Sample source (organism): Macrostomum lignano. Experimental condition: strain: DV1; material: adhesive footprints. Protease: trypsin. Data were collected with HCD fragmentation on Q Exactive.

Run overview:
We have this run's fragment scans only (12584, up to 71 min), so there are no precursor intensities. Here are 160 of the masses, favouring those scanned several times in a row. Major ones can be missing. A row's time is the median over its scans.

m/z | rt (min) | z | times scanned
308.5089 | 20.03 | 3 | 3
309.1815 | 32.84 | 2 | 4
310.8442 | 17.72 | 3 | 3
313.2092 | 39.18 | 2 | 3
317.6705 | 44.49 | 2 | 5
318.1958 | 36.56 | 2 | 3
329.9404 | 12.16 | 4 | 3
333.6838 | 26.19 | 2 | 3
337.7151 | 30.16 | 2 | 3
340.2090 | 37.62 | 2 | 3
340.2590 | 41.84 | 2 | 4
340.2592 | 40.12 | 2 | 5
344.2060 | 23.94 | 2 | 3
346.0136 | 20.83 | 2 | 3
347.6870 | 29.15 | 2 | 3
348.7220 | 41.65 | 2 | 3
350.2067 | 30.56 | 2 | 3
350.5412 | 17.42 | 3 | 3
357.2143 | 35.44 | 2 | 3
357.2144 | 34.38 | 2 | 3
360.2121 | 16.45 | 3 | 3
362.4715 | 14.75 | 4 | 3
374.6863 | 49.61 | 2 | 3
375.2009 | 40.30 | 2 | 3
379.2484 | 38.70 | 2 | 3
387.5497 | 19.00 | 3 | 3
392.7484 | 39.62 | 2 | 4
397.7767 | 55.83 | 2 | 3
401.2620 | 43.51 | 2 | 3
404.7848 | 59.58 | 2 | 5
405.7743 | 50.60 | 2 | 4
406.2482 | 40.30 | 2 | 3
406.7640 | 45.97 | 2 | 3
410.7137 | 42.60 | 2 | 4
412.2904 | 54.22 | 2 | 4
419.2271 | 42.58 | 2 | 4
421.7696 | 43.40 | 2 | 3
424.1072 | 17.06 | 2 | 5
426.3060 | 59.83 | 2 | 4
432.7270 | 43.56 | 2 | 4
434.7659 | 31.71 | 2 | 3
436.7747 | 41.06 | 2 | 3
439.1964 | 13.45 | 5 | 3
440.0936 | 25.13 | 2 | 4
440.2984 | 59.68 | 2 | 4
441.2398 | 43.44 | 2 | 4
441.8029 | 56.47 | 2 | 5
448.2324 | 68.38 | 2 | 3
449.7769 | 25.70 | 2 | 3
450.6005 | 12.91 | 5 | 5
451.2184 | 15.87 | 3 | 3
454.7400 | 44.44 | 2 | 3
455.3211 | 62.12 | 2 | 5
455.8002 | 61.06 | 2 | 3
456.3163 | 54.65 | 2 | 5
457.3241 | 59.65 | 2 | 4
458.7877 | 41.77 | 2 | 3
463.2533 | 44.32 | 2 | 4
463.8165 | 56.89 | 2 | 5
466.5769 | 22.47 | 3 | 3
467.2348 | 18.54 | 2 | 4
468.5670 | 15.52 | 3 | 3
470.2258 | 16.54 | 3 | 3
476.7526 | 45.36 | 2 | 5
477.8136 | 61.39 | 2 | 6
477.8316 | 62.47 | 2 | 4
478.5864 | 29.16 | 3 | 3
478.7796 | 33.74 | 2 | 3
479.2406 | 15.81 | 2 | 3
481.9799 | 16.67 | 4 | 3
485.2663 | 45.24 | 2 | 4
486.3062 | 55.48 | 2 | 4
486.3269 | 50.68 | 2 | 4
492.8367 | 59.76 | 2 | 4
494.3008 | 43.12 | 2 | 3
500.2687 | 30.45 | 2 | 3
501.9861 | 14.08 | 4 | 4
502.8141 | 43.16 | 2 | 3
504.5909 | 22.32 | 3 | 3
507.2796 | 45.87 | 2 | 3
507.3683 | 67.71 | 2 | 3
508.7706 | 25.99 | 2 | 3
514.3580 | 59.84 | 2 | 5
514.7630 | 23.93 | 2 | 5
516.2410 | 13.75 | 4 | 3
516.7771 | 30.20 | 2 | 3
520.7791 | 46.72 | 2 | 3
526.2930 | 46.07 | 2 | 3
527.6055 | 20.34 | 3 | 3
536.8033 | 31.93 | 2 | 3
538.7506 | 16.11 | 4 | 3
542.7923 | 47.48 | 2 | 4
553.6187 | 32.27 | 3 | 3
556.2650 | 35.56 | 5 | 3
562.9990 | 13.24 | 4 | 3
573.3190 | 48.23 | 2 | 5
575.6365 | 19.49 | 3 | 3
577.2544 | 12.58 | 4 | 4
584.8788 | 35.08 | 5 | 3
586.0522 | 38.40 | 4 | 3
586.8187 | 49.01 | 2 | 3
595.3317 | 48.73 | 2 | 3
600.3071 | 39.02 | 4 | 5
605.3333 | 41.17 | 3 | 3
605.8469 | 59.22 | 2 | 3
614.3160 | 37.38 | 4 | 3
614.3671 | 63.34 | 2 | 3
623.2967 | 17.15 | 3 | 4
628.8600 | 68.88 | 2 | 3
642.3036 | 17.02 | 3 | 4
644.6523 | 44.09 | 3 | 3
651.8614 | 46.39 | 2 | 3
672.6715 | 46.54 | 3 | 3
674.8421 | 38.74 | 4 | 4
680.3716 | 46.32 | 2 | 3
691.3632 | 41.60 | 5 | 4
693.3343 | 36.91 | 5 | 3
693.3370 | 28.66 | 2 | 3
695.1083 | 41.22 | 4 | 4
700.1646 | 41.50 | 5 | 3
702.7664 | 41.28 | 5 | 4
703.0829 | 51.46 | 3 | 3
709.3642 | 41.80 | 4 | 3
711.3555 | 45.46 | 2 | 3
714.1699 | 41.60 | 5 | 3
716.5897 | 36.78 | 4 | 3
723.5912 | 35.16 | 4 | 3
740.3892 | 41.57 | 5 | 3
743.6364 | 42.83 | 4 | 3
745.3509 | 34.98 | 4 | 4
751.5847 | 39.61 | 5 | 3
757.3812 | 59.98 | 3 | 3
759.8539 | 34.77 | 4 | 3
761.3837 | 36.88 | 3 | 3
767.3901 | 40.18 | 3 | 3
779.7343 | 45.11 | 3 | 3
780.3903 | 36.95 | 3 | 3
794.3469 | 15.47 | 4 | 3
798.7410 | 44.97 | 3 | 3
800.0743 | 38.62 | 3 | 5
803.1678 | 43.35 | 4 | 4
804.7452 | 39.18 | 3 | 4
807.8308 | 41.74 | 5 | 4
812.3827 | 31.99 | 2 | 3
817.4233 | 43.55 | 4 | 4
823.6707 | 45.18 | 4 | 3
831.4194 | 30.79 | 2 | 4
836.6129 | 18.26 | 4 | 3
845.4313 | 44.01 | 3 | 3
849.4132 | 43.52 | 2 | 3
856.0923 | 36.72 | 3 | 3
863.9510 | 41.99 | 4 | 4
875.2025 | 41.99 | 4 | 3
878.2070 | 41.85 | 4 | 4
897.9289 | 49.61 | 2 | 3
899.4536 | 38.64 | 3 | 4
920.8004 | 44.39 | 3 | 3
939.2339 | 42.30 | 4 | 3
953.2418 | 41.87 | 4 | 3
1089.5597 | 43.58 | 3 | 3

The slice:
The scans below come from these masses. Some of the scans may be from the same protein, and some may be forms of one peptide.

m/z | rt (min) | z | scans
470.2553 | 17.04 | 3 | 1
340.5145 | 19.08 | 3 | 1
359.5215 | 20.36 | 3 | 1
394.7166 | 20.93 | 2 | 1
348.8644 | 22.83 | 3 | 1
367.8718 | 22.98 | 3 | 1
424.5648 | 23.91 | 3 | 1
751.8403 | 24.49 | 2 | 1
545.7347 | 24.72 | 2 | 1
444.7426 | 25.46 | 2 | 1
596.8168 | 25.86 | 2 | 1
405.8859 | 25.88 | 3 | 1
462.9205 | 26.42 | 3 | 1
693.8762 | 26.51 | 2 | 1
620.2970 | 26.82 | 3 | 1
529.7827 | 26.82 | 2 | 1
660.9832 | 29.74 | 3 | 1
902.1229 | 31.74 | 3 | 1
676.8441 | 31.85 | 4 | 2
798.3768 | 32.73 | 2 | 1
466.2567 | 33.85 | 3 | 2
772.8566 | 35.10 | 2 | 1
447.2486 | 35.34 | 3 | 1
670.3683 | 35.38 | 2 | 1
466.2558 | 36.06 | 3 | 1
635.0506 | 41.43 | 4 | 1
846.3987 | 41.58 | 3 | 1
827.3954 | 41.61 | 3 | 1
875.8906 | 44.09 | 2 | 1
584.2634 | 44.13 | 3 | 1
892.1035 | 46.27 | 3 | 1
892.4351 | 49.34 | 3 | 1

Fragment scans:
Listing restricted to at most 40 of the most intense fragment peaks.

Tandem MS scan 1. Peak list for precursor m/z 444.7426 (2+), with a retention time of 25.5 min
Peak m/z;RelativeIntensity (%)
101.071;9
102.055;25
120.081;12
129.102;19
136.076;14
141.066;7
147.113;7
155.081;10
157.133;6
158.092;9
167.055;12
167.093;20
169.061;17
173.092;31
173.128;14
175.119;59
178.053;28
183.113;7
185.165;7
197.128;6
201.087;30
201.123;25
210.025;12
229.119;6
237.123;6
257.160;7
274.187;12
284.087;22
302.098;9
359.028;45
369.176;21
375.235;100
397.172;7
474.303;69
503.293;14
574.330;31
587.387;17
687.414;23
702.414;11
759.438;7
Proposed peptide: EGDLVTVR 99%
Source protein: VWFD domain-containing protein (A0A1I8GGF5)
Fragment annotation: y1 at 175.119 | y2 at 274.187 | y3 at 375.235 | y4 at 474.303 | y5 at 587.387 | y6 at 702.414 | y7 at 759.438 | b3 at 302.098 | y1-NH3 at 158.092 | y2-NH3 at 257.160 | b2-H2O at 169.061 | b3-H2O at 284.087 | b4-H2O at 397.172 | a1 at 102.055 | int(VT-CO) at 173.128 | int(VT-H2O) at 183.113 | int(VT) at 201.123 | int(DL) at 229.119

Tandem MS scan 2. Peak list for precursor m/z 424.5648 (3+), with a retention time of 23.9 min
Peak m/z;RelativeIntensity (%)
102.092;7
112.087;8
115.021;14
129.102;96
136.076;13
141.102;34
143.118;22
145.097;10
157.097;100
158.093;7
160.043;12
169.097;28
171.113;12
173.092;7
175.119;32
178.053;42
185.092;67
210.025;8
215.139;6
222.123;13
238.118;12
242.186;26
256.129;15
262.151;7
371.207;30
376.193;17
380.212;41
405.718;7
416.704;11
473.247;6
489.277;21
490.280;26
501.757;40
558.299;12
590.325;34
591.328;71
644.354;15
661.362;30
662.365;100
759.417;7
Proposed peptide: [Carbamidomethyl]-VLGLAGSNDGRR 40%
Source protein: VWFD domain-containing protein (A0A1I8GGF5), if the peptide is right
Fragment annotation: y1 at 175.119 | y8 2+ at 416.704 | y9 2+ at 473.247 | y10 2+ at 501.757 | y11 2+ at 558.299 | b1 at 157.097 | y1-NH3 at 158.093 | a1 at 129.102 | a2 at 242.186 | imm R-NH3 at 112.087

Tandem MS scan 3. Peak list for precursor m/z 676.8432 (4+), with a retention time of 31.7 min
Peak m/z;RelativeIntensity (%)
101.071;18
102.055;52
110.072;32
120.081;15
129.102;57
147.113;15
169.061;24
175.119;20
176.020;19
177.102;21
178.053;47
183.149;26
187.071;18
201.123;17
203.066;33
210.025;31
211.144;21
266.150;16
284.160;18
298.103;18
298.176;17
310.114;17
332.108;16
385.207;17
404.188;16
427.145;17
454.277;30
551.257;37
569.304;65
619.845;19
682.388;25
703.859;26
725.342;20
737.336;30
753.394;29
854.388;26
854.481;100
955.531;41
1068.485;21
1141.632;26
Proposed peptide: EGEEAKVEVDLVNRDPNQLN[Deamidated]GHLK 90%
Source protein: Poly [ADP-ribose] polymerase (A0A1I8JBI9)
Fragment annotation: y1 at 147.113 | y4 at 454.277 | y5 at 569.304 | y6 at 682.388 | y12 2+ at 703.859 | y13 2+ at 753.394 | b2 at 187.071 | y1-H2O at 129.102 | b2-H2O at 169.061 | b3-H2O at 298.103 | b4-H2O at 427.145 | b7-H2O at 725.342 | b8-H2O at 854.388 | b10-H2O at 1068.485 | a1 at 102.055 | int(N[Deamidated]GH) at 310.114 | imm Q at 101.071 | imm H at 110.072

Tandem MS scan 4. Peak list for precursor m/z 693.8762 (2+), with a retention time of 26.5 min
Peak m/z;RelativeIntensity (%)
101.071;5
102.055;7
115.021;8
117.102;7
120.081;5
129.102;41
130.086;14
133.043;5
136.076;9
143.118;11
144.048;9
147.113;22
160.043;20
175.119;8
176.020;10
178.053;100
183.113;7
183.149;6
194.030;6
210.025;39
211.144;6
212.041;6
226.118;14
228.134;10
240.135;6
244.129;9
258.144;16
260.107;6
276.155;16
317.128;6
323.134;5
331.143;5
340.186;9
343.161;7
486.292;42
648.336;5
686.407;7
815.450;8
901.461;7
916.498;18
Proposed peptide: LNDKTESLPLEK 99%
Source protein: VWFD domain-containing protein (A0A1I8GGF5)
Fragment annotation: y1 at 147.113 | y2 at 276.155 | y4 at 486.292 | y6 at 686.407 | y7 at 815.450 | y8 at 916.498 | b2 at 228.134 | b3 at 343.161 | b8 at 901.461 | y1-H2O at 129.102 | y1-NH3 at 130.086 | y2-H2O at 258.144 | int(PLE) at 340.186 | imm E at 102.055

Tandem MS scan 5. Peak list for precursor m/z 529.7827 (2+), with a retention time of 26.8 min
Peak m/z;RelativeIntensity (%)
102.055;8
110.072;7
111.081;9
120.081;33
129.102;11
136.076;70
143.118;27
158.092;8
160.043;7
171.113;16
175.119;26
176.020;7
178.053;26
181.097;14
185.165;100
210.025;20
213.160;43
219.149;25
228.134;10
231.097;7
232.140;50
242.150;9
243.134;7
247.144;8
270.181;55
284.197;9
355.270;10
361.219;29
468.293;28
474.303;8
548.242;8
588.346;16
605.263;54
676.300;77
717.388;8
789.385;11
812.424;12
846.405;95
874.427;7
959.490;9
Proposed peptide: VLGLAGSNDGR 99%
Source protein: VWFD domain-containing protein (A0A1I8GGF5)
Fragment annotation: y1 at 175.119 | y2 at 232.140 | y5 at 548.242 | y6 at 605.263 | y7 at 676.300 | y8 at 789.385 | y9 at 846.405 | y10 at 959.490 | b2 at 213.160 | b3 at 270.181 | y1-NH3 at 158.092 | a2 at 185.165 | int(LG-CO) at 143.118 | int(LG) at 171.113 | int(GLA) at 242.150 | int(LGL) at 284.197

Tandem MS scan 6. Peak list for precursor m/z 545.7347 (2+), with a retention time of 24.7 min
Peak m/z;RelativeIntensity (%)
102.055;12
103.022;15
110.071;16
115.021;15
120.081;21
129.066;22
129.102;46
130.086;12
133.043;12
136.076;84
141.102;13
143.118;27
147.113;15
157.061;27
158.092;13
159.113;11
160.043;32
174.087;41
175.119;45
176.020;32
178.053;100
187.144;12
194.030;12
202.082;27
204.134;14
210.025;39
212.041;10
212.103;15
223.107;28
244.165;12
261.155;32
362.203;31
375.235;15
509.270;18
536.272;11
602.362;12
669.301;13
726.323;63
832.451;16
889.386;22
Proposed peptide: NSYGC[Carbamidomethyl]FTGGK 99%
Source protein: Poly [ADP-ribose] polymerase (A0A1I8JBI9)
Fragment annotation: y1 at 147.113 | y2 at 204.134 | y3 at 261.155 | y4 at 362.203 | y5 at 509.270 | y6 at 669.301 | y7 at 726.323 | y8 at 889.386 | b2 at 202.082 | y1-H2O at 129.102 | y1-NH3 at 130.086 | a2 at 174.087 | imm F at 120.081 | imm C(cam) at 133.043 | imm Y at 136.076

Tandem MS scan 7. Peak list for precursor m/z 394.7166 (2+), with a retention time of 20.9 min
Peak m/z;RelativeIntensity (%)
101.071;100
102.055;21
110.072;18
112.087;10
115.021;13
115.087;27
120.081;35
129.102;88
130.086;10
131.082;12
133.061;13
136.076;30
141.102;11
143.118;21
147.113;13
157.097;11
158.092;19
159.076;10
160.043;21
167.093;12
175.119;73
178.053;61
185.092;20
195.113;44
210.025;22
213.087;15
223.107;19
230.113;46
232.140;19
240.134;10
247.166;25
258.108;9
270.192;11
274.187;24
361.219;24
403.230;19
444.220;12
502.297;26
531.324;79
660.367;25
Proposed peptide: [Carbamidomethyl]-AEGISVR 85%
Source protein: VWFD domain-containing protein (A0A1I8GGF5)
Fragment annotation: y1 at 175.119 | y2 at 274.187 | y3 at 361.219 | y5 at 531.324 | y6 at 660.367 | b2 at 258.108 | y1-NH3 at 158.092 | a1 at 101.071 | a2 at 230.113 | imm E at 102.055 | imm R-NH3 at 112.087

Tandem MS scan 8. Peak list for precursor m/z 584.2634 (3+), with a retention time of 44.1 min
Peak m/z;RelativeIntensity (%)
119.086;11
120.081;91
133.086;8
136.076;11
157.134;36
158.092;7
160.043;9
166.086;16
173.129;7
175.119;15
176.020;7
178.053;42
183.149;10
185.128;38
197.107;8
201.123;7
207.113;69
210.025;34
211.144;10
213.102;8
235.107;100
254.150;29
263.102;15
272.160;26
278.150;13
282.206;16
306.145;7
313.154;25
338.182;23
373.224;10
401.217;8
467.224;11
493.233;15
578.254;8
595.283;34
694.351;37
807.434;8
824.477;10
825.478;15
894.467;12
Proposed peptide: DFEC[Carbamidomethyl]SAFSIVQEYR 99%
Source protein: VWFD domain-containing protein (A0A1I8GGF5)
Fragment annotation: y1 at 175.119 | y2 at 338.182 | y3 at 467.224 | y4 at 595.283 | y5 at 694.351 | y6 at 807.434 | y7 at 894.467 | b2 at 263.102 | y1-NH3 at 158.092 | a2 at 235.107 | precursor-H2O 3+ at 578.254 | int(SI-CO) at 173.129 | int(SI) at 201.123 | int(SAF) at 306.145 | imm F at 120.081 | imm Y at 136.076

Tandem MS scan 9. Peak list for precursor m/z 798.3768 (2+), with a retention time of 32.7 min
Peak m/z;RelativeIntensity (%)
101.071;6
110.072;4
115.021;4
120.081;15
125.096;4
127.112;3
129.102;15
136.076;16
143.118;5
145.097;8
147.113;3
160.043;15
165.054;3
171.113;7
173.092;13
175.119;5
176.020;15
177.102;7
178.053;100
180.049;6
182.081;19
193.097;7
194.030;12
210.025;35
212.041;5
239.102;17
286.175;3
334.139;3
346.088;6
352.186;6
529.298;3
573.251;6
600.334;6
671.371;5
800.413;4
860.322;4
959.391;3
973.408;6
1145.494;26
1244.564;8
Proposed peptide: TAIKDAAEDDDVIGY 99%
Source protein: VWFD domain-containing protein (A0A1I8GGF5)
Fragment annotation: y1 at 182.081 | y2 at 239.102 | y3 at 352.186 | b2 at 173.092 | b3 at 286.175 | b5 at 529.298 | b6 at 600.334 | b7 at 671.371 | b8 at 800.413 | b11 at 1145.494 | b11 2+ at 573.251 | b12 at 1244.564 | a2 at 145.097 | int(DDD) at 346.088 | imm Y at 136.076

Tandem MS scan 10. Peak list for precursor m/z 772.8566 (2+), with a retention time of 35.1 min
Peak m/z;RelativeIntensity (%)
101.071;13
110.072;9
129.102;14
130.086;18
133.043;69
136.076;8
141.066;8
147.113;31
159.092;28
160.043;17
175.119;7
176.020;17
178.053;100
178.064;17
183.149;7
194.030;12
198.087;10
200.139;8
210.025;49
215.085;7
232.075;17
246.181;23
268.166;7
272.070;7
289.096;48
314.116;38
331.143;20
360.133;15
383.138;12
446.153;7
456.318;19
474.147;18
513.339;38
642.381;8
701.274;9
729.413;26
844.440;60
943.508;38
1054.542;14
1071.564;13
Proposed peptide: C[Pyro-carbamidomethyl]VAC[Carbamidomethyl]QVDSEGPIVK 70%
Source protein: VWFD domain-containing protein (A0A1I8GGF5), if the peptide is right
Fragment annotation: y1 at 147.113 | y2 at 246.181 | y4 at 456.318 | y5 at 513.339 | y6 at 642.381 | y7 at 729.413 | y8 at 844.440 | y9 at 943.508 | y10 at 1071.564 | b3 at 314.116 | b4 at 474.147 | b6 at 701.274 | y1-H2O at 129.102 | y1-NH3 at 130.086 | y10-NH3 at 1054.542 | a2 at 215.085 | a4 at 446.153 | int(AC[Carbamidomethyl]) at 232.075 | int(GPI) at 268.166 | int(C[Carbamidomethyl]Q) at 289.096 | int(VAC[Carbamidomethyl]) at 331.143 | int(AC[Carbamidomethyl]Q) at 360.133 | imm Q at 101.071 | imm C(cam) at 133.043

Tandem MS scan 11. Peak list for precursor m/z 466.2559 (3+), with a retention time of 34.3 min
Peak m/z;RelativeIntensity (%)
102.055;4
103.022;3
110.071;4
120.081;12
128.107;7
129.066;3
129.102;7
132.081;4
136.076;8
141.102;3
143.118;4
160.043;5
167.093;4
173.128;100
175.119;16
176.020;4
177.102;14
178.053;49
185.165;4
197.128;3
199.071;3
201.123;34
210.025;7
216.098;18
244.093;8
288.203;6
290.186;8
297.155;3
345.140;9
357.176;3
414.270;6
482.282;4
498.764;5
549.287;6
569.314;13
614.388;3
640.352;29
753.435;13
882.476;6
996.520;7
Proposed peptide: SLVTNEIASH[Carbamidomethyl]LR 90%
Source protein: VWFD domain-containing protein (A0A1I8GGF5)
Fragment annotation: y1 at 175.119 | y2 at 288.203 | y3 at 482.282 | y4 at 569.314 | y5 at 640.352 | y6 at 753.435 | y7 at 882.476 | y8 at 996.520 | y8 2+ at 498.764 | y9 2+ at 549.287 | b2 at 201.123 | a2 at 173.128 | int(TN) at 216.098 | int(NE) at 244.093 | int(TNE) at 345.140 | int(NEI) at 357.176 | imm E at 102.055 | imm H at 110.071

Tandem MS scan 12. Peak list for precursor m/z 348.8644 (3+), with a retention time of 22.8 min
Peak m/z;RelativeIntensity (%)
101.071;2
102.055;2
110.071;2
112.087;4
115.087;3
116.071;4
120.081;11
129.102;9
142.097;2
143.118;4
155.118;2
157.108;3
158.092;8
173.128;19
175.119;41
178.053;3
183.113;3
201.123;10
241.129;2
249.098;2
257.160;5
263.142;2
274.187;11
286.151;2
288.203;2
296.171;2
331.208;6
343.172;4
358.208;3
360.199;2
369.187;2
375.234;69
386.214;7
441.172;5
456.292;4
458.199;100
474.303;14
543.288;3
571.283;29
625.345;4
Compared with scan 1, the neutral mass is about 156.10 Da heavier. Recurring here: that scan's y1, y2, y3 and y4. Moved by the same mass: that scan's b3 to 458.199 (b4 here).
Proposed peptide: REGDLVTVR 99%
Source protein: VWFD domain-containing protein (A0A1I8GGF5)
Fragment annotation: y1 at 175.119 | y2 at 274.187 | y3 at 375.234 | y4 at 474.303 | b2 at 286.151 | b3 at 343.172 | b4 at 458.199 | b5 at 571.283 | y1-H2O at 157.108 | y1-NH3 at 158.092 | y2-NH3 at 257.160 | y3-NH3 at 358.208 | y4-H2O at 456.292 | b4-NH3 at 441.172 | a5 at 543.288 | int(VT-CO) at 173.128 | int(VT-H2O) at 183.113 | int(VT) at 201.123 | imm E at 102.055 | imm R-NH3 at 112.087

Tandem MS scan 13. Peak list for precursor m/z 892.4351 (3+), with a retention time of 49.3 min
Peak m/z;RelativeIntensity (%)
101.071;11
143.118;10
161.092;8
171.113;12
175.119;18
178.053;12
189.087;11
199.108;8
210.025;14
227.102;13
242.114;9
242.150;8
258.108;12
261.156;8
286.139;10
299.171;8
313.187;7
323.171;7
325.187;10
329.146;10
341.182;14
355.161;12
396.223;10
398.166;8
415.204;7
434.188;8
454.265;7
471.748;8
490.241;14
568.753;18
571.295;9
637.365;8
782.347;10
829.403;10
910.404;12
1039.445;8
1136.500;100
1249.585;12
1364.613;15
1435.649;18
Proposed peptide: TSSASPINALQAVADLPEQYEWER 99%
Source protein: VWFD domain-containing protein (A0A1I8GGF5)
Fragment annotation: y1 at 175.119 | y3 at 490.241 | y5 at 782.347 | y6 at 910.404 | y7 at 1039.445 | y8 at 1136.500 | y8 2+ at 568.753 | y9 at 1249.585 | y10 at 1364.613 | y11 at 1435.649 | b2 at 189.087 | b5 at 434.188 | b9 at 829.403 | b3-H2O at 258.108 | b4-H2O at 329.146 | a2 at 161.092 | int(AV-CO) at 143.118 | int(AV) at 171.113 | int(PE-CO) at 199.108 | int(PE) at 227.102 | int(LQ) at 242.150 | int(VAD) at 286.139 | int(INA) at 299.171 | int(ALQ) at 313.187 | int(PIN) at 325.187 | int(PEQ) at 355.161 | int(PINA) at 396.223 | int(PINALQ) at 637.365 | imm Q at 101.071

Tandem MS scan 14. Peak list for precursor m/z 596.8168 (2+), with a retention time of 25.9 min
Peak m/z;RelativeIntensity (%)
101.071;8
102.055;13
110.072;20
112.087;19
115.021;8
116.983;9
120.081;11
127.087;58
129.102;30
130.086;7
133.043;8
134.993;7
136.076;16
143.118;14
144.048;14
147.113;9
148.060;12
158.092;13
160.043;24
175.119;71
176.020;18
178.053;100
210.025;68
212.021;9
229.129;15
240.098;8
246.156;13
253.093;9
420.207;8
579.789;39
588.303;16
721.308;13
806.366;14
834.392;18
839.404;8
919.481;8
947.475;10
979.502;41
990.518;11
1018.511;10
Proposed peptide: [Carbamidomethyl]-RPC[Carbamidomethyl]SYLIAR 80%
Source protein: VWFD domain-containing protein (A0A1I8GGF5), if the peptide is right
Fragment annotation: y1 at 175.119 | y2 at 246.156 | y8 at 979.502 | b5 at 721.308 | b6 at 834.392 | b7 at 947.475 | b8 at 1018.511 | y1-NH3 at 158.092 | y2-NH3 at 229.129 | a7 at 919.481 | a8 at 990.518 | precursor-NH3 2+ at 588.303 | imm R-NH3 at 112.087 | imm C(cam) at 133.043 | imm Y at 136.076

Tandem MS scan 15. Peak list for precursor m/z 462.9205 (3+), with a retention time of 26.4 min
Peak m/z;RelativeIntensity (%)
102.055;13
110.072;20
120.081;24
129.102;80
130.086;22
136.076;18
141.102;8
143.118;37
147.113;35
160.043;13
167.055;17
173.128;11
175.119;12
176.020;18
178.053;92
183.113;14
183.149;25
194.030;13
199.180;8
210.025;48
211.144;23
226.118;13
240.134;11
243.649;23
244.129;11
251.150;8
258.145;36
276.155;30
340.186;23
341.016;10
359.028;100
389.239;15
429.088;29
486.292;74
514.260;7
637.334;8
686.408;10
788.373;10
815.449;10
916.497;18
The same neutral mass as scan 4, in a different charge state and at about the same time. The peaks in common include that scan's y1, y2, y4, y6, y7 and y8.
Proposed peptide: LNDKTESLPLEK 99%
Source protein: VWFD domain-containing protein (A0A1I8GGF5)
Fragment annotation: y1 at 147.113 | y2 at 276.155 | y3 at 389.239 | y4 at 486.292 | y4 2+ at 243.649 | y6 at 686.408 | y7 at 815.449 | y8 at 916.497 | y11 2+ at 637.334 | b7 at 788.373 | y1-H2O at 129.102 | y1-NH3 at 130.086 | y2-H2O at 258.145 | int(PLE) at 340.186 | imm E at 102.055

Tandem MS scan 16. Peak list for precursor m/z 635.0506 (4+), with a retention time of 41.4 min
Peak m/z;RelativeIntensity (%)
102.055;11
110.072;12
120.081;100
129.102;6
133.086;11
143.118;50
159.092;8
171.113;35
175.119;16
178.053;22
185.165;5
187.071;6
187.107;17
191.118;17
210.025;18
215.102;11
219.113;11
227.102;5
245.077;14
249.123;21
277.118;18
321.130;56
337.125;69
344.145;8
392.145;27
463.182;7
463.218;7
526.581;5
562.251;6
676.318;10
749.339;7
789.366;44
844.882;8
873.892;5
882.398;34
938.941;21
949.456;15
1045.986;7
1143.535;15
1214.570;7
Proposed peptide: VAFEDVLGEPEHAH[Carbamidomethyl]SIDC[Carbamidomethyl]LWR 90%
Source protein: Poly [ADP-ribose] polymerase (A0A1I8JBI9)
Fragment annotation: y1 at 175.119 | y5 at 749.339 | y7 at 949.456 | y8 at 1143.535 | y9 at 1214.570 | y10 2+ at 676.318 | y12 2+ at 789.366 | y12 3+ at 526.581 | y14 2+ at 882.398 | y15 2+ at 938.941 | y17 2+ at 1045.986 | b2 at 171.113 | b5 at 562.251 | y13-H2O 2+ at 844.882 | y14-NH3 2+ at 873.892 | a2 at 143.118 | int(GE) at 187.071 | int(DV-CO) at 187.107 | int(AF-CO) at 191.118 | int(DV) at 215.102 | int(AF) at 219.113 | int(EP) at 227.102 | int(ED) at 245.077 | int(FE-CO) at 249.123 | int(FE) at 277.118 | int(EDV) at 344.145 | int(FED) at 392.145 | int(AFED) at 463.182 | imm E at 102.055 | imm H at 110.072 | imm F at 120.081 | imm W at 159.092

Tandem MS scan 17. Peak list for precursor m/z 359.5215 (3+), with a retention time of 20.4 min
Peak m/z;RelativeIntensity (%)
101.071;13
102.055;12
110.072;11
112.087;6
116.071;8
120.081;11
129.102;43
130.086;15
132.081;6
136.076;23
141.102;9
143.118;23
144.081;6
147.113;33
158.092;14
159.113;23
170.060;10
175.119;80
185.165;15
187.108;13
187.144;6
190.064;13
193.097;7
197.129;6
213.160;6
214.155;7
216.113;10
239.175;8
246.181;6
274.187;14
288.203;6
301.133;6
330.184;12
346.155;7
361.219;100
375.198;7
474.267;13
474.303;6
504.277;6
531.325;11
Against scan 7, this peptide measures about 288.12 Da heavier. Shared peaks include that scan's y1, y2, y3 and y5.
Proposed peptide: [Carbamidomethyl]-C[Carbamidomethyl]KAEGISVR 60%; or C[Carbamidomethyl]K[Carbamidomethyl]AEGISVR 15%
Too few site-determining ions to place the modification firmly.
Source protein: VWFD domain-containing protein (A0A1I8GGF5), if the peptide is right
Fragment annotation, taking the likeliest candidate: y1 at 175.119 | y2 at 274.187 | y3 at 361.219 | y4 at 474.303 | y5 at 531.325 | b2 at 346.155 | y1-NH3 at 158.092 | a1 at 190.064 | imm E at 102.055 | imm R-NH3 at 112.087

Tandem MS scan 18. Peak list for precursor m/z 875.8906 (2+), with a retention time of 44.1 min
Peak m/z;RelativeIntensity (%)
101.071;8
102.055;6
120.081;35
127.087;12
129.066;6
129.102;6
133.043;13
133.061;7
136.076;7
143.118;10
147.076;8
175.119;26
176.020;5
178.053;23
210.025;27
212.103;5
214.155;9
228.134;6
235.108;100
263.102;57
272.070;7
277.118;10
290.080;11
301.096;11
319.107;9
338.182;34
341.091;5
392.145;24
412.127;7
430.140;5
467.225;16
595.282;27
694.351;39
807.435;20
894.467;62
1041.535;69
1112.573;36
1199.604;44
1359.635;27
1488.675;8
The same neutral mass as scan 8, at another charge and at about the same time. Recurring here: scan 8's b2, y1, y2, y3, y4, y5, y6 and y7.
Proposed peptide: DFEC[Carbamidomethyl]SAFSIVQEYR 99%
Source protein: VWFD domain-containing protein (A0A1I8GGF5)
Fragment annotation: y1 at 175.119 | y2 at 338.182 | y3 at 467.225 | y4 at 595.282 | y5 at 694.351 | y6 at 807.435 | y7 at 894.467 | y8 at 1041.535 | y9 at 1112.573 | y10 at 1199.604 | y11 at 1359.635 | y12 at 1488.675 | b2 at 263.102 | b3 at 392.145 | a2 at 235.108 | int(VQ) at 228.134 | int(EC[Carbamidomethyl]-H2O) at 272.070 | int(FE) at 277.118 | int(EC[Carbamidomethyl]) at 290.080 | int(C[Carbamidomethyl]SA-H2O) at 301.096 | int(C[Carbamidomethyl]SA) at 319.107 | imm Q at 101.071 | imm E at 102.055 | imm F at 120.081 | imm C(cam) at 133.043 | imm Y at 136.076

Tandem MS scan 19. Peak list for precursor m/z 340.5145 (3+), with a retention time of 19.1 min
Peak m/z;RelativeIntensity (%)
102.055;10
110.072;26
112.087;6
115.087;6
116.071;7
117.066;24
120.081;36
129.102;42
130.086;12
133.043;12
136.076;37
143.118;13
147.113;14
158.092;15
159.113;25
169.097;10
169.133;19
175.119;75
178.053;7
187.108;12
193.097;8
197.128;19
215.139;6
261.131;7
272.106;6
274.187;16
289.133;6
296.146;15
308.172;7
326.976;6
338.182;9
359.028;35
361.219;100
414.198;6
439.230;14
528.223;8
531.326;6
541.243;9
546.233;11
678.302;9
Compared with scan 7, this peptide measures about 231.10 Da heavier. Shared peaks include scan 7's y1, y2, y3 and y5.
Proposed peptide: C[Carbamidomethyl]KAEGISVR 98%
Source protein: VWFD domain-containing protein (A0A1I8GGF5)
Fragment annotation: y1 at 175.119 | y2 at 274.187 | y3 at 361.219 | y5 at 531.326 | b2 at 289.133 | b5 at 546.233 | y1-NH3 at 158.092 | b2-NH3 at 272.106 | b5-H2O at 528.223 | a1 at 133.043 | imm E at 102.055 | imm R-NH3 at 112.087

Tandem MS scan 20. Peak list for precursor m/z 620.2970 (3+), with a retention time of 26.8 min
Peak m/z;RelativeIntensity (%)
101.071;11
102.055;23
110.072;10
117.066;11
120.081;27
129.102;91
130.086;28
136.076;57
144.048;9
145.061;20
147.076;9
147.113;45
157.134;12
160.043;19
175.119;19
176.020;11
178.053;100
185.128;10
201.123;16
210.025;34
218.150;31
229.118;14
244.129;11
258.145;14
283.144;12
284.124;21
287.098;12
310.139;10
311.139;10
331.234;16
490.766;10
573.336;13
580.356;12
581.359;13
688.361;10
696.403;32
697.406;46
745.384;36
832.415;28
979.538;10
Proposed peptide: LDKFYESGSSGDNQLAK 99%
Source protein: VWFD domain-containing protein (A0A1I8GGF5)
Fragment annotation: y1 at 147.113 | y2 at 218.150 | y3 at 331.234 | y5 at 573.336 | y6 at 688.361 | y7 at 745.384 | y8 at 832.415 | b2 at 229.118 | y1-H2O at 129.102 | y1-NH3 at 130.086 | b4-NH3 2+ at 244.129 | a2 at 201.123 | int(GDN) at 287.098 | imm Q at 101.071 | imm E at 102.055 | imm F at 120.081 | imm Y at 136.076

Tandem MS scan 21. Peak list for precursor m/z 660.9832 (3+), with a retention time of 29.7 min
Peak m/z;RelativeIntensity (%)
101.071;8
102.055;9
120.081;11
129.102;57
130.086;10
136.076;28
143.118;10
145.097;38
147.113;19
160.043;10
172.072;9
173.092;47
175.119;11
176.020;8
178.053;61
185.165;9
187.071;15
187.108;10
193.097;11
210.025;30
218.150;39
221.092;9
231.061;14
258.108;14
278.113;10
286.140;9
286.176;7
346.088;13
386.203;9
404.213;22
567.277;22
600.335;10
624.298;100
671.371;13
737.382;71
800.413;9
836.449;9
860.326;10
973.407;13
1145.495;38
Relative to scan 9, the neutral mass is about 385.19 Da heavier. Shared peaks include that scan's b2, b3, b6, b7, b8 and b11. Moved by the same mass: scan 9's y1 to 567.277 (y5 here), y2 to 624.298 (y6 here), y3 to 737.382 (y7 here).
Proposed peptide: TAIKDAAEDDDVIGYGEAK 99%
Source protein: VWFD domain-containing protein (A0A1I8GGF5)
Fragment annotation: y1 at 147.113 | y2 at 218.150 | y4 at 404.213 | y5 at 567.277 | y6 at 624.298 | y7 at 737.382 | y8 at 836.449 | b2 at 173.092 | b3 at 286.176 | b6 at 600.335 | b7 at 671.371 | b8 at 800.413 | b11 at 1145.495 | y1-H2O at 129.102 | y1-NH3 at 130.086 | y4-H2O at 386.203 | a2 at 145.097 | int(DA) at 187.071 | int(GY-CO) at 193.097 | int(GY) at 221.092 | int(DD) at 231.061 | int(DAA) at 258.108 | int(GYG) at 278.113 | int(DDD) at 346.088 | imm E at 102.055 | imm Y at 136.076

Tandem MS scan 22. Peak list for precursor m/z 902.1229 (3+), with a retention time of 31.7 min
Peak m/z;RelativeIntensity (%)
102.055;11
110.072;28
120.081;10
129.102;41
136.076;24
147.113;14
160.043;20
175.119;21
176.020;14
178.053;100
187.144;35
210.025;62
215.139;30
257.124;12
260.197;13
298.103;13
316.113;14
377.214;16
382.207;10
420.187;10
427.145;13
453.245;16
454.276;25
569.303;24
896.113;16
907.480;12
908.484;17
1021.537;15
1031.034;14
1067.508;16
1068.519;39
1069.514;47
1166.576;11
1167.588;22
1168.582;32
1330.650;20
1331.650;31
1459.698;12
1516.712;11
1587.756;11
The same neutral mass as scan 3, at another charge and at about the same time. The peaks in common include that scan's y1, y4 and y5.
Proposed peptide: EGEEAKVEVDLVNRDPNQLN[Deamidated]GHLK 90%
Source protein: Poly [ADP-ribose] polymerase (A0A1I8JBI9)
Fragment annotation: y1 at 147.113 | y2 at 260.197 | y4 at 454.276 | y5 at 569.303 | y9 at 1021.537 | y18 2+ at 1031.034 | b3 at 316.113 | y1-H2O at 129.102 | b3-H2O at 298.103 | b4-H2O at 427.145 | a1 at 102.055 | precursor-H2O 3+ at 896.113 | int(PNQL) at 453.245 | imm H at 110.072

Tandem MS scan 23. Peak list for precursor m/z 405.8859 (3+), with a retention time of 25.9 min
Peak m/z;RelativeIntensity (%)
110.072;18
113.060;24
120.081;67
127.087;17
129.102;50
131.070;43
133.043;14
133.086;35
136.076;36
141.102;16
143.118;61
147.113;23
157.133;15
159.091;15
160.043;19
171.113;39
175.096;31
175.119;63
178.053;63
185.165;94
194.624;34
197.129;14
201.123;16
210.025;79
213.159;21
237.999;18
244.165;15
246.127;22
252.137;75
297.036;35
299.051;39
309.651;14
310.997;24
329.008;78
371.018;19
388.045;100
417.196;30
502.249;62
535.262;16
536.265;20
Proposed peptide: VLGLAGSN[Deamidated]DGRR 98%
Source protein: VWFD domain-containing protein (A0A1I8GGF5)
Fragment annotation: y1 at 175.119 | y3 2+ at 194.624 | y4 2+ at 252.137 | y5 2+ at 309.651 | y8 2+ at 417.196 | y10 2+ at 502.249 | b2 at 213.159 | a2 at 185.165

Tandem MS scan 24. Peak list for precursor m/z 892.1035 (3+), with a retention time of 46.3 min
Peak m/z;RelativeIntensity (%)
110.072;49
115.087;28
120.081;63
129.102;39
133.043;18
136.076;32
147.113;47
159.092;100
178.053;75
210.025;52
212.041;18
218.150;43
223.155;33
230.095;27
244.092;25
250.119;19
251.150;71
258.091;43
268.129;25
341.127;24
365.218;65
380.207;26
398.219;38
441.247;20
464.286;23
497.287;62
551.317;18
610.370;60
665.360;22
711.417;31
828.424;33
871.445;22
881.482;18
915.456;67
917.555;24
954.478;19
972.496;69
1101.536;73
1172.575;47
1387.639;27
Proposed peptide: HLFVLTC[Carbamidomethyl]TPC[Carbamidomethyl]TGLAWSYNSVFAK as its M+2 isotope 99%
Source protein: VWFD domain-containing protein (A0A1I8GGF5)
Fragment annotation: y1 at 147.113 | y2 at 218.150 | y3 at 365.218 | y4 at 464.286 | y5 at 551.317 | y6 at 665.360 | y7 at 828.424 | y8 at 915.456 | y9 at 1101.536 | y10 at 1172.575 | b2 at 251.150 | b3 at 398.219 | b4 at 497.287 | b5 at 610.370 | b6 at 711.417 | b7 at 871.445 | b8 at 972.496 | b12 at 1387.639 | y1-H2O at 129.102 | b3-H2O at 380.207 | b8-H2O at 954.478 | a2 at 223.155 | int(PC[Carbamidomethyl]-CO) at 230.095 | int(PC[Carbamidomethyl]) at 258.091 | imm H at 110.072 | imm F at 120.081 | imm C(cam) at 133.043 | imm Y at 136.076 | imm W at 159.092

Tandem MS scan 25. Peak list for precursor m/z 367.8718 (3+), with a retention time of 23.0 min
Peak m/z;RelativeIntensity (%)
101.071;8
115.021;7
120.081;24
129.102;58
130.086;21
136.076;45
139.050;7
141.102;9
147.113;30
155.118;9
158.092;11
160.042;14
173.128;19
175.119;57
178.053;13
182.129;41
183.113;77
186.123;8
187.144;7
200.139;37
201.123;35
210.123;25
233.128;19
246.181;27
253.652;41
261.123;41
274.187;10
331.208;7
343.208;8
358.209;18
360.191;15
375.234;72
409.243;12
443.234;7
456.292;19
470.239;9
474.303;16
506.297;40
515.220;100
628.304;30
Proposed peptide: [Carbamidomethyl]-REGDLVTVR 45%; or RE[Carbamidomethyl]GDLVTVR 10%; or REGD[Carbamidomethyl]LVTVR 10%
Too few site-determining ions to place the modification firmly.
Source protein: VWFD domain-containing protein (A0A1I8GGF5), if the peptide is right
Fragment annotation, taking the likeliest candidate: y1 at 175.119 | y2 at 274.187 | y3 at 375.234 | y4 at 474.303 | b4 at 515.220 | b5 at 628.304 | y1-NH3 at 158.092 | y3-NH3 at 358.209 | y4-H2O at 456.292

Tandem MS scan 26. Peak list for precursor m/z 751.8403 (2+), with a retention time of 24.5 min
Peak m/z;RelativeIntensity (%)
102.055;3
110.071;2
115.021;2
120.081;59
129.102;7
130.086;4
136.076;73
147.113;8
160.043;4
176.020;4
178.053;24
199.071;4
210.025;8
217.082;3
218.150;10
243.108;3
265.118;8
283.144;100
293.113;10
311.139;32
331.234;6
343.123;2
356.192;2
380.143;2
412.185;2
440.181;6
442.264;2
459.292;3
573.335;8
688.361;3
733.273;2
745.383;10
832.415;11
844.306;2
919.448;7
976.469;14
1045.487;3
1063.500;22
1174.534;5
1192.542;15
Compared with scan 20, the neutral mass is about 356.20 Da lighter. Shared peaks include that scan's y1, y2, y3, y5, y6, y7 and y8.
Proposed peptide: FYESGSSGDNQLAK 99%
Source protein: VWFD domain-containing protein (A0A1I8GGF5)
Fragment annotation: y1 at 147.113 | y2 at 218.150 | y3 at 331.234 | y4 at 459.292 | y5 at 573.335 | y6 at 688.361 | y7 at 745.383 | y8 at 832.415 | y9 at 919.448 | y10 at 976.469 | y11 at 1063.500 | y12 at 1192.542 | b2 at 311.139 | b3 at 440.181 | y1-H2O at 129.102 | y1-NH3 at 130.086 | y4-NH3 at 442.264 | y11-H2O at 1045.487 | y12-H2O at 1174.534 | a2 at 283.144 | a3 at 412.185 | int(ES-H2O) at 199.071 | int(ES) at 217.082 | int(NQ) at 243.108 | int(YE-CO) at 265.118 | int(YE) at 293.113 | int(NQL) at 356.192 | int(YES) at 380.143 | imm E at 102.055 | imm F at 120.081 | imm Y at 136.076

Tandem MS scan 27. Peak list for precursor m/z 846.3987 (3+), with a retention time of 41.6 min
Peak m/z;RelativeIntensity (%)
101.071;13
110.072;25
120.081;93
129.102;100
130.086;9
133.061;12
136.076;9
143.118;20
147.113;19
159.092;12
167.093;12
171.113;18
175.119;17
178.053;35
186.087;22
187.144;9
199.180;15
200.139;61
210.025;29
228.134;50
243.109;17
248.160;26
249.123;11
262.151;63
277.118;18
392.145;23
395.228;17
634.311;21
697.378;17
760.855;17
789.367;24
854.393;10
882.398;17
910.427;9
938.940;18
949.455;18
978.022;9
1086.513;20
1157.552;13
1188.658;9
Proposed peptide: VAFEDVLGEPEH[Carbamidomethyl]AHSIDC[Carbamidomethyl]LWR 30%
Source protein: Poly [ADP-ribose] polymerase (A0A1I8JBI9), if the peptide is right
Fragment annotation: y1 at 175.119 | y4 at 634.311 | y7 at 949.455 | y8 at 1086.513 | y9 at 1157.552 | y12 2+ at 789.367 | y14 2+ at 882.398 | y15 2+ at 938.940 | b2 at 171.113 | a2 at 143.118 | int(FED) at 392.145 | imm H at 110.072 | imm F at 120.081 | imm W at 159.092

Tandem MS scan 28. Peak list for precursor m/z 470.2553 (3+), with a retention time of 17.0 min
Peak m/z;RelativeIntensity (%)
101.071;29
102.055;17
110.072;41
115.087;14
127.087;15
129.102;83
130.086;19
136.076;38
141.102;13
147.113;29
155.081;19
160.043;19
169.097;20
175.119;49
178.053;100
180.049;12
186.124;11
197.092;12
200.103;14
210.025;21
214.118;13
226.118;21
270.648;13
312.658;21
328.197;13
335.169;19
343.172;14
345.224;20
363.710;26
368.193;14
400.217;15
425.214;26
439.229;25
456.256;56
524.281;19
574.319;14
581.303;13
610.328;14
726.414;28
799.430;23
Proposed peptide: KGAAQPGPQAQVEK 90%
Source protein: Uncharacterized protein (BOX15_Mlig007387g1, A0A267EGK1)
Fragment annotation: y1 at 147.113 | y5 at 574.319 | y7 at 799.430 | y7 2+ at 400.217 | b2 at 186.124 | b4 at 328.197 | b5 at 456.256 | b7 at 610.328 | y1-H2O at 129.102 | y1-NH3 at 130.086 | b2-NH3 at 169.097 | b5-NH3 at 439.229 | int(GAA) at 200.103 | int(AAQP) at 368.193 | int(PQAQ) at 425.214 | int(PQAQV) at 524.281 | imm Q at 101.071 | imm E at 102.055

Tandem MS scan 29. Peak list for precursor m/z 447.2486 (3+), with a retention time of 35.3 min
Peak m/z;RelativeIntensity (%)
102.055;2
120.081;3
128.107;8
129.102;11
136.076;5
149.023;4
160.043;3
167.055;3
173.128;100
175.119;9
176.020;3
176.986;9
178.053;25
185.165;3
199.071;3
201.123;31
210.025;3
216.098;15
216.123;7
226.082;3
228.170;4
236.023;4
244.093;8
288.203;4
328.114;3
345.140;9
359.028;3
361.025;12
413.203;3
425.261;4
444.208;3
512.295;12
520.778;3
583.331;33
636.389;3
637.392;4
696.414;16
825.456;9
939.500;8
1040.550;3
Relative to scan 11, this peptide measures about 57.02 Da lighter. Recurring here: that scan's b2, y1 and y2. Shifted by that mass: scan 11's y3 to 425.261, y4 to 512.295, y5 to 583.331, y6 to 696.414, y7 to 825.456.
Proposed peptide: SLVTNEIASHLR 99%
Source protein: VWFD domain-containing protein (A0A1I8GGF5)
Fragment annotation: y1 at 175.119 | y2 at 288.203 | y3 at 425.261 | y4 at 512.295 | y5 at 583.331 | y6 at 696.414 | y7 at 825.456 | y8 at 939.500 | y9 at 1040.550 | y9 2+ at 520.778 | b2 at 201.123 | a2 at 173.128 | int(TN) at 216.098 | int(NE-H2O) at 226.082 | int(NE) at 244.093 | int(TNE) at 345.140 | int(VTNE) at 444.208 | imm E at 102.055

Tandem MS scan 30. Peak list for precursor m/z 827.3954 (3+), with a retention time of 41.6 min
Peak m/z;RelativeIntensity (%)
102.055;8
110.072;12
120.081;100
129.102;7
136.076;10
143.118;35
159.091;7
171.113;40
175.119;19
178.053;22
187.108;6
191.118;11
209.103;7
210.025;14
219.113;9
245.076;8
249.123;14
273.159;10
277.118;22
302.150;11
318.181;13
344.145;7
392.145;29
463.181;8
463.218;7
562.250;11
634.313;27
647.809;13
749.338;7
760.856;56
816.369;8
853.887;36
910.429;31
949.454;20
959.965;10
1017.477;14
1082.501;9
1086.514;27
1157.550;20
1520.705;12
Against scan 16, this peptide measures about 57.01 Da lighter. Recurring here: scan 16's b2, b5, y1, y5 and y7. Moved by the same mass, divided by the ion's charge: that scan's y8 to 1086.514, y9 to 1157.550, y10 2+ to 647.809, y12 2+ to 760.856, y14 2+ to 853.887.
Proposed peptide: VAFEDVLGEPEHAHSIDC[Carbamidomethyl]LWR 99%
Source protein: Poly [ADP-ribose] polymerase (A0A1I8JBI9)
Fragment annotation: y1 at 175.119 | y4 at 634.313 | y5 at 749.338 | y7 at 949.454 | y8 at 1086.514 | y9 at 1157.550 | y10 2+ at 647.809 | y12 at 1520.705 | y12 2+ at 760.856 | y14 2+ at 853.887 | y15 2+ at 910.429 | y16 2+ at 959.965 | y17 2+ at 1017.477 | b2 at 171.113 | b3 at 318.181 | b5 at 562.250 | y13-H2O 2+ at 816.369 | a2 at 143.118 | int(AF-CO) at 191.118 | int(HA) at 209.103 | int(AF) at 219.113 | int(ED) at 245.076 | int(FE-CO) at 249.123 | int(FE) at 277.118 | int(EDV) at 344.145 | int(FED) at 392.145 | int(AFED) at 463.181 | imm E at 102.055 | imm H at 110.072 | imm F at 120.081 | imm W at 159.091

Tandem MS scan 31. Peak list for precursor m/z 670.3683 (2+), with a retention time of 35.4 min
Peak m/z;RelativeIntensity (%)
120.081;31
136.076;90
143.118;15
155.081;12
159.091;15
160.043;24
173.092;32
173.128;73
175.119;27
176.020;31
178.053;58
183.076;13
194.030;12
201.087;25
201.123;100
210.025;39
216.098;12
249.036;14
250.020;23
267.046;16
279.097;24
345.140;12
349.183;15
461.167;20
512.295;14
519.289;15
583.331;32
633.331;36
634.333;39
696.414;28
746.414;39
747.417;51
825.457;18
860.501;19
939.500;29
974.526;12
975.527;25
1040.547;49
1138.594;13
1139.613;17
Same neutral mass as scan 29, at another charge and at about the same time. Shared peaks include scan 29's b2, y1, y4, y5, y6, y7, y8 and y9.
Proposed peptide: SLVTNEIASHLR 99%
Source protein: VWFD domain-containing protein (A0A1I8GGF5)
Fragment annotation: y1 at 175.119 | y4 at 512.295 | y5 at 583.331 | y6 at 696.414 | y7 at 825.457 | y8 at 939.500 | y9 at 1040.547 | y10 at 1139.613 | b2 at 201.123 | a2 at 173.128 | int(TNE) at 345.140
Further peaks fit a co-eluting peptide: EAYDIINGISSR (2+, m/z 669.34): b2 at 201.087 | y3 at 349.183 | y5 at 519.289 | y6 at 633.331 | y7 at 746.414 | y9 at 974.526

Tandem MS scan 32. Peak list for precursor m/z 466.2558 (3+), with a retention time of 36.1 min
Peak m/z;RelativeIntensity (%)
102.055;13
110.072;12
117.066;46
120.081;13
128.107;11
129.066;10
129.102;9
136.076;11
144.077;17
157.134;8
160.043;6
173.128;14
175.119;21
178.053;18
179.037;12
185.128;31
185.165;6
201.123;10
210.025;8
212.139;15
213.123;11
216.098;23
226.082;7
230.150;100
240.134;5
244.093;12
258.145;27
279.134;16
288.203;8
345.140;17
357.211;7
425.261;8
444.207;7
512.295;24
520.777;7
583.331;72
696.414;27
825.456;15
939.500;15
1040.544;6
Compared with scan 29, the neutral mass is about 57.02 Da heavier. Shared peaks include scan 29's y3, y4, y5, y6, y7, y8, y9 and y9 2+. Moved by the same mass: that scan's b2 to 258.145.
Proposed peptide: [Carbamidomethyl]-SLVTNEIASHLR 70%
Source protein: VWFD domain-containing protein (A0A1I8GGF5), if the peptide is right
Fragment annotation: y1 at 175.119 | y2 at 288.203 | y3 at 425.261 | y4 at 512.295 | y5 at 583.331 | y6 at 696.414 | y7 at 825.456 | y8 at 939.500 | y9 at 1040.544 | y9 2+ at 520.777 | b2 at 258.145 | b3 at 357.211 | b2-H2O at 240.134 | a1 at 117.066 | a2 at 230.150 | int(IA-CO) at 157.134 | int(VT-CO) at 173.128 | int(IA) at 185.128 | int(VT) at 201.123 | int(TN) at 216.098 | int(NE-H2O) at 226.082 | int(NE) at 244.093 | int(TNE) at 345.140 | int(VTNE) at 444.207 | imm E at 102.055 | imm H at 110.072

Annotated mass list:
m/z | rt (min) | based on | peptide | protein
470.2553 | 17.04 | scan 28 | KGAAQPGPQAQVEK | Uncharacterized protein (A0A267EGK1)
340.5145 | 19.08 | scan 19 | C[Carbamidomethyl]KAEGISVR | VWFD domain-containing protein (A0A1I8GGF5)
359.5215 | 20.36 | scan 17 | [Carbamidomethyl]-C[Carbamidomethyl]KAEGISVR (uncertain) | VWFD domain-containing protein (A0A1I8GGF5), if the peptide is right
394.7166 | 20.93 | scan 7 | [Carbamidomethyl]-AEGISVR | VWFD domain-containing protein (A0A1I8GGF5)
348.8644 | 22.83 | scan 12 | REGDLVTVR | VWFD domain-containing protein (A0A1I8GGF5)
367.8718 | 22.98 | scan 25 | [Carbamidomethyl]-REGDLVTVR (only a guess) | VWFD domain-containing protein (A0A1I8GGF5), if the peptide is right
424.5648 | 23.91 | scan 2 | [Carbamidomethyl]-VLGLAGSNDGRR (only a guess) | VWFD domain-containing protein (A0A1I8GGF5), if the peptide is right
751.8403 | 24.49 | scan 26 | FYESGSSGDNQLAK | VWFD domain-containing protein (A0A1I8GGF5)
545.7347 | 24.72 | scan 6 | NSYGC[Carbamidomethyl]FTGGK | Poly [ADP-ribose] polymerase (A0A1I8JBI9)
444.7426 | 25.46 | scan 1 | EGDLVTVR | VWFD domain-containing protein (A0A1I8GGF5)
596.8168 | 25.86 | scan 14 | [Carbamidomethyl]-RPC[Carbamidomethyl]SYLIAR (uncertain) | VWFD domain-containing protein (A0A1I8GGF5), if the peptide is right
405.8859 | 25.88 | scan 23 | VLGLAGSN[Deamidated]DGRR | VWFD domain-containing protein (A0A1I8GGF5)
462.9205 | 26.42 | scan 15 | LNDKTESLPLEK | VWFD domain-containing protein (A0A1I8GGF5)
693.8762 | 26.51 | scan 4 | LNDKTESLPLEK | VWFD domain-containing protein (A0A1I8GGF5)
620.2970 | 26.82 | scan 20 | LDKFYESGSSGDNQLAK | VWFD domain-containing protein (A0A1I8GGF5)
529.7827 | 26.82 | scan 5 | VLGLAGSNDGR | VWFD domain-containing protein (A0A1I8GGF5)
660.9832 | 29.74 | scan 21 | TAIKDAAEDDDVIGYGEAK | VWFD domain-containing protein (A0A1I8GGF5)
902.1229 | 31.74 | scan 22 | EGEEAKVEVDLVNRDPNQLN[Deamidated]GHLK | Poly [ADP-ribose] polymerase (A0A1I8JBI9)
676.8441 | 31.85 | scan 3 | EGEEAKVEVDLVNRDPNQLN[Deamidated]GHLK | Poly [ADP-ribose] polymerase (A0A1I8JBI9)
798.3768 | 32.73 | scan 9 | TAIKDAAEDDDVIGY | VWFD domain-containing protein (A0A1I8GGF5)
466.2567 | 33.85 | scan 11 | SLVTNEIASH[Carbamidomethyl]LR | VWFD domain-containing protein (A0A1I8GGF5)
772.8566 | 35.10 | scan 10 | C[Pyro-carbamidomethyl]VAC[Carbamidomethyl]QVDSEGPIVK (uncertain) | VWFD domain-containing protein (A0A1I8GGF5), if the peptide is right
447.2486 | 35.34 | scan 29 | SLVTNEIASHLR | VWFD domain-containing protein (A0A1I8GGF5)
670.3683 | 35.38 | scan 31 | SLVTNEIASHLR | VWFD domain-containing protein (A0A1I8GGF5)
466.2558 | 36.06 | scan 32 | [Carbamidomethyl]-SLVTNEIASHLR (uncertain) | VWFD domain-containing protein (A0A1I8GGF5), if the peptide is right
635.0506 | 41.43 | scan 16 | VAFEDVLGEPEHAH[Carbamidomethyl]SIDC[Carbamidomethyl]LWR | Poly [ADP-ribose] polymerase (A0A1I8JBI9)
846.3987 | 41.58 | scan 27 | VAFEDVLGEPEH[Carbamidomethyl]AHSIDC[Carbamidomethyl]LWR (only a guess) | Poly [ADP-ribose] polymerase (A0A1I8JBI9), if the peptide is right
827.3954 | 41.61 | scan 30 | VAFEDVLGEPEHAHSIDC[Carbamidomethyl]LWR | Poly [ADP-ribose] polymerase (A0A1I8JBI9)
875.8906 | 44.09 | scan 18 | DFEC[Carbamidomethyl]SAFSIVQEYR | VWFD domain-containing protein (A0A1I8GGF5)
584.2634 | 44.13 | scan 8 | DFEC[Carbamidomethyl]SAFSIVQEYR | VWFD domain-containing protein (A0A1I8GGF5)
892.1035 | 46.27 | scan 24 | HLFVLTC[Carbamidomethyl]TPC[Carbamidomethyl]TGLAWSYNSVFAK as its M+2 isotope | VWFD domain-containing protein (A0A1I8GGF5)
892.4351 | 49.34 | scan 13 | TSSASPINALQAVADLPEQYEWER | VWFD domain-containing protein (A0A1I8GGF5)

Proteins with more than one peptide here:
- Scans 1, 4, 5, 7, 8, 9, 11, 12, 13, 15, 18, 19, 20, 21, 23, 24, 26, 29 and 31: 15 peptides of VWFD domain-containing protein (A0A1I8GGF5). These scans cover residues 3406-3419, 3452-3463, 3475-3483, 3515-3526, 3621-3629, 3743-3766, 3771-3793, 3810-3828 and 3870-3898 of its 3924 residues. Scans 2, 10, 14, 17, 25 and 32 may belong here too.
- Scans 3, 6, 16, 22 and 30: 3 peptides of Poly [ADP-ribose] polymerase (A0A1I8JBI9). These scans cover residues 946-969 and 1160-1190 of its 2508 residues. Scan 27 may belong here too.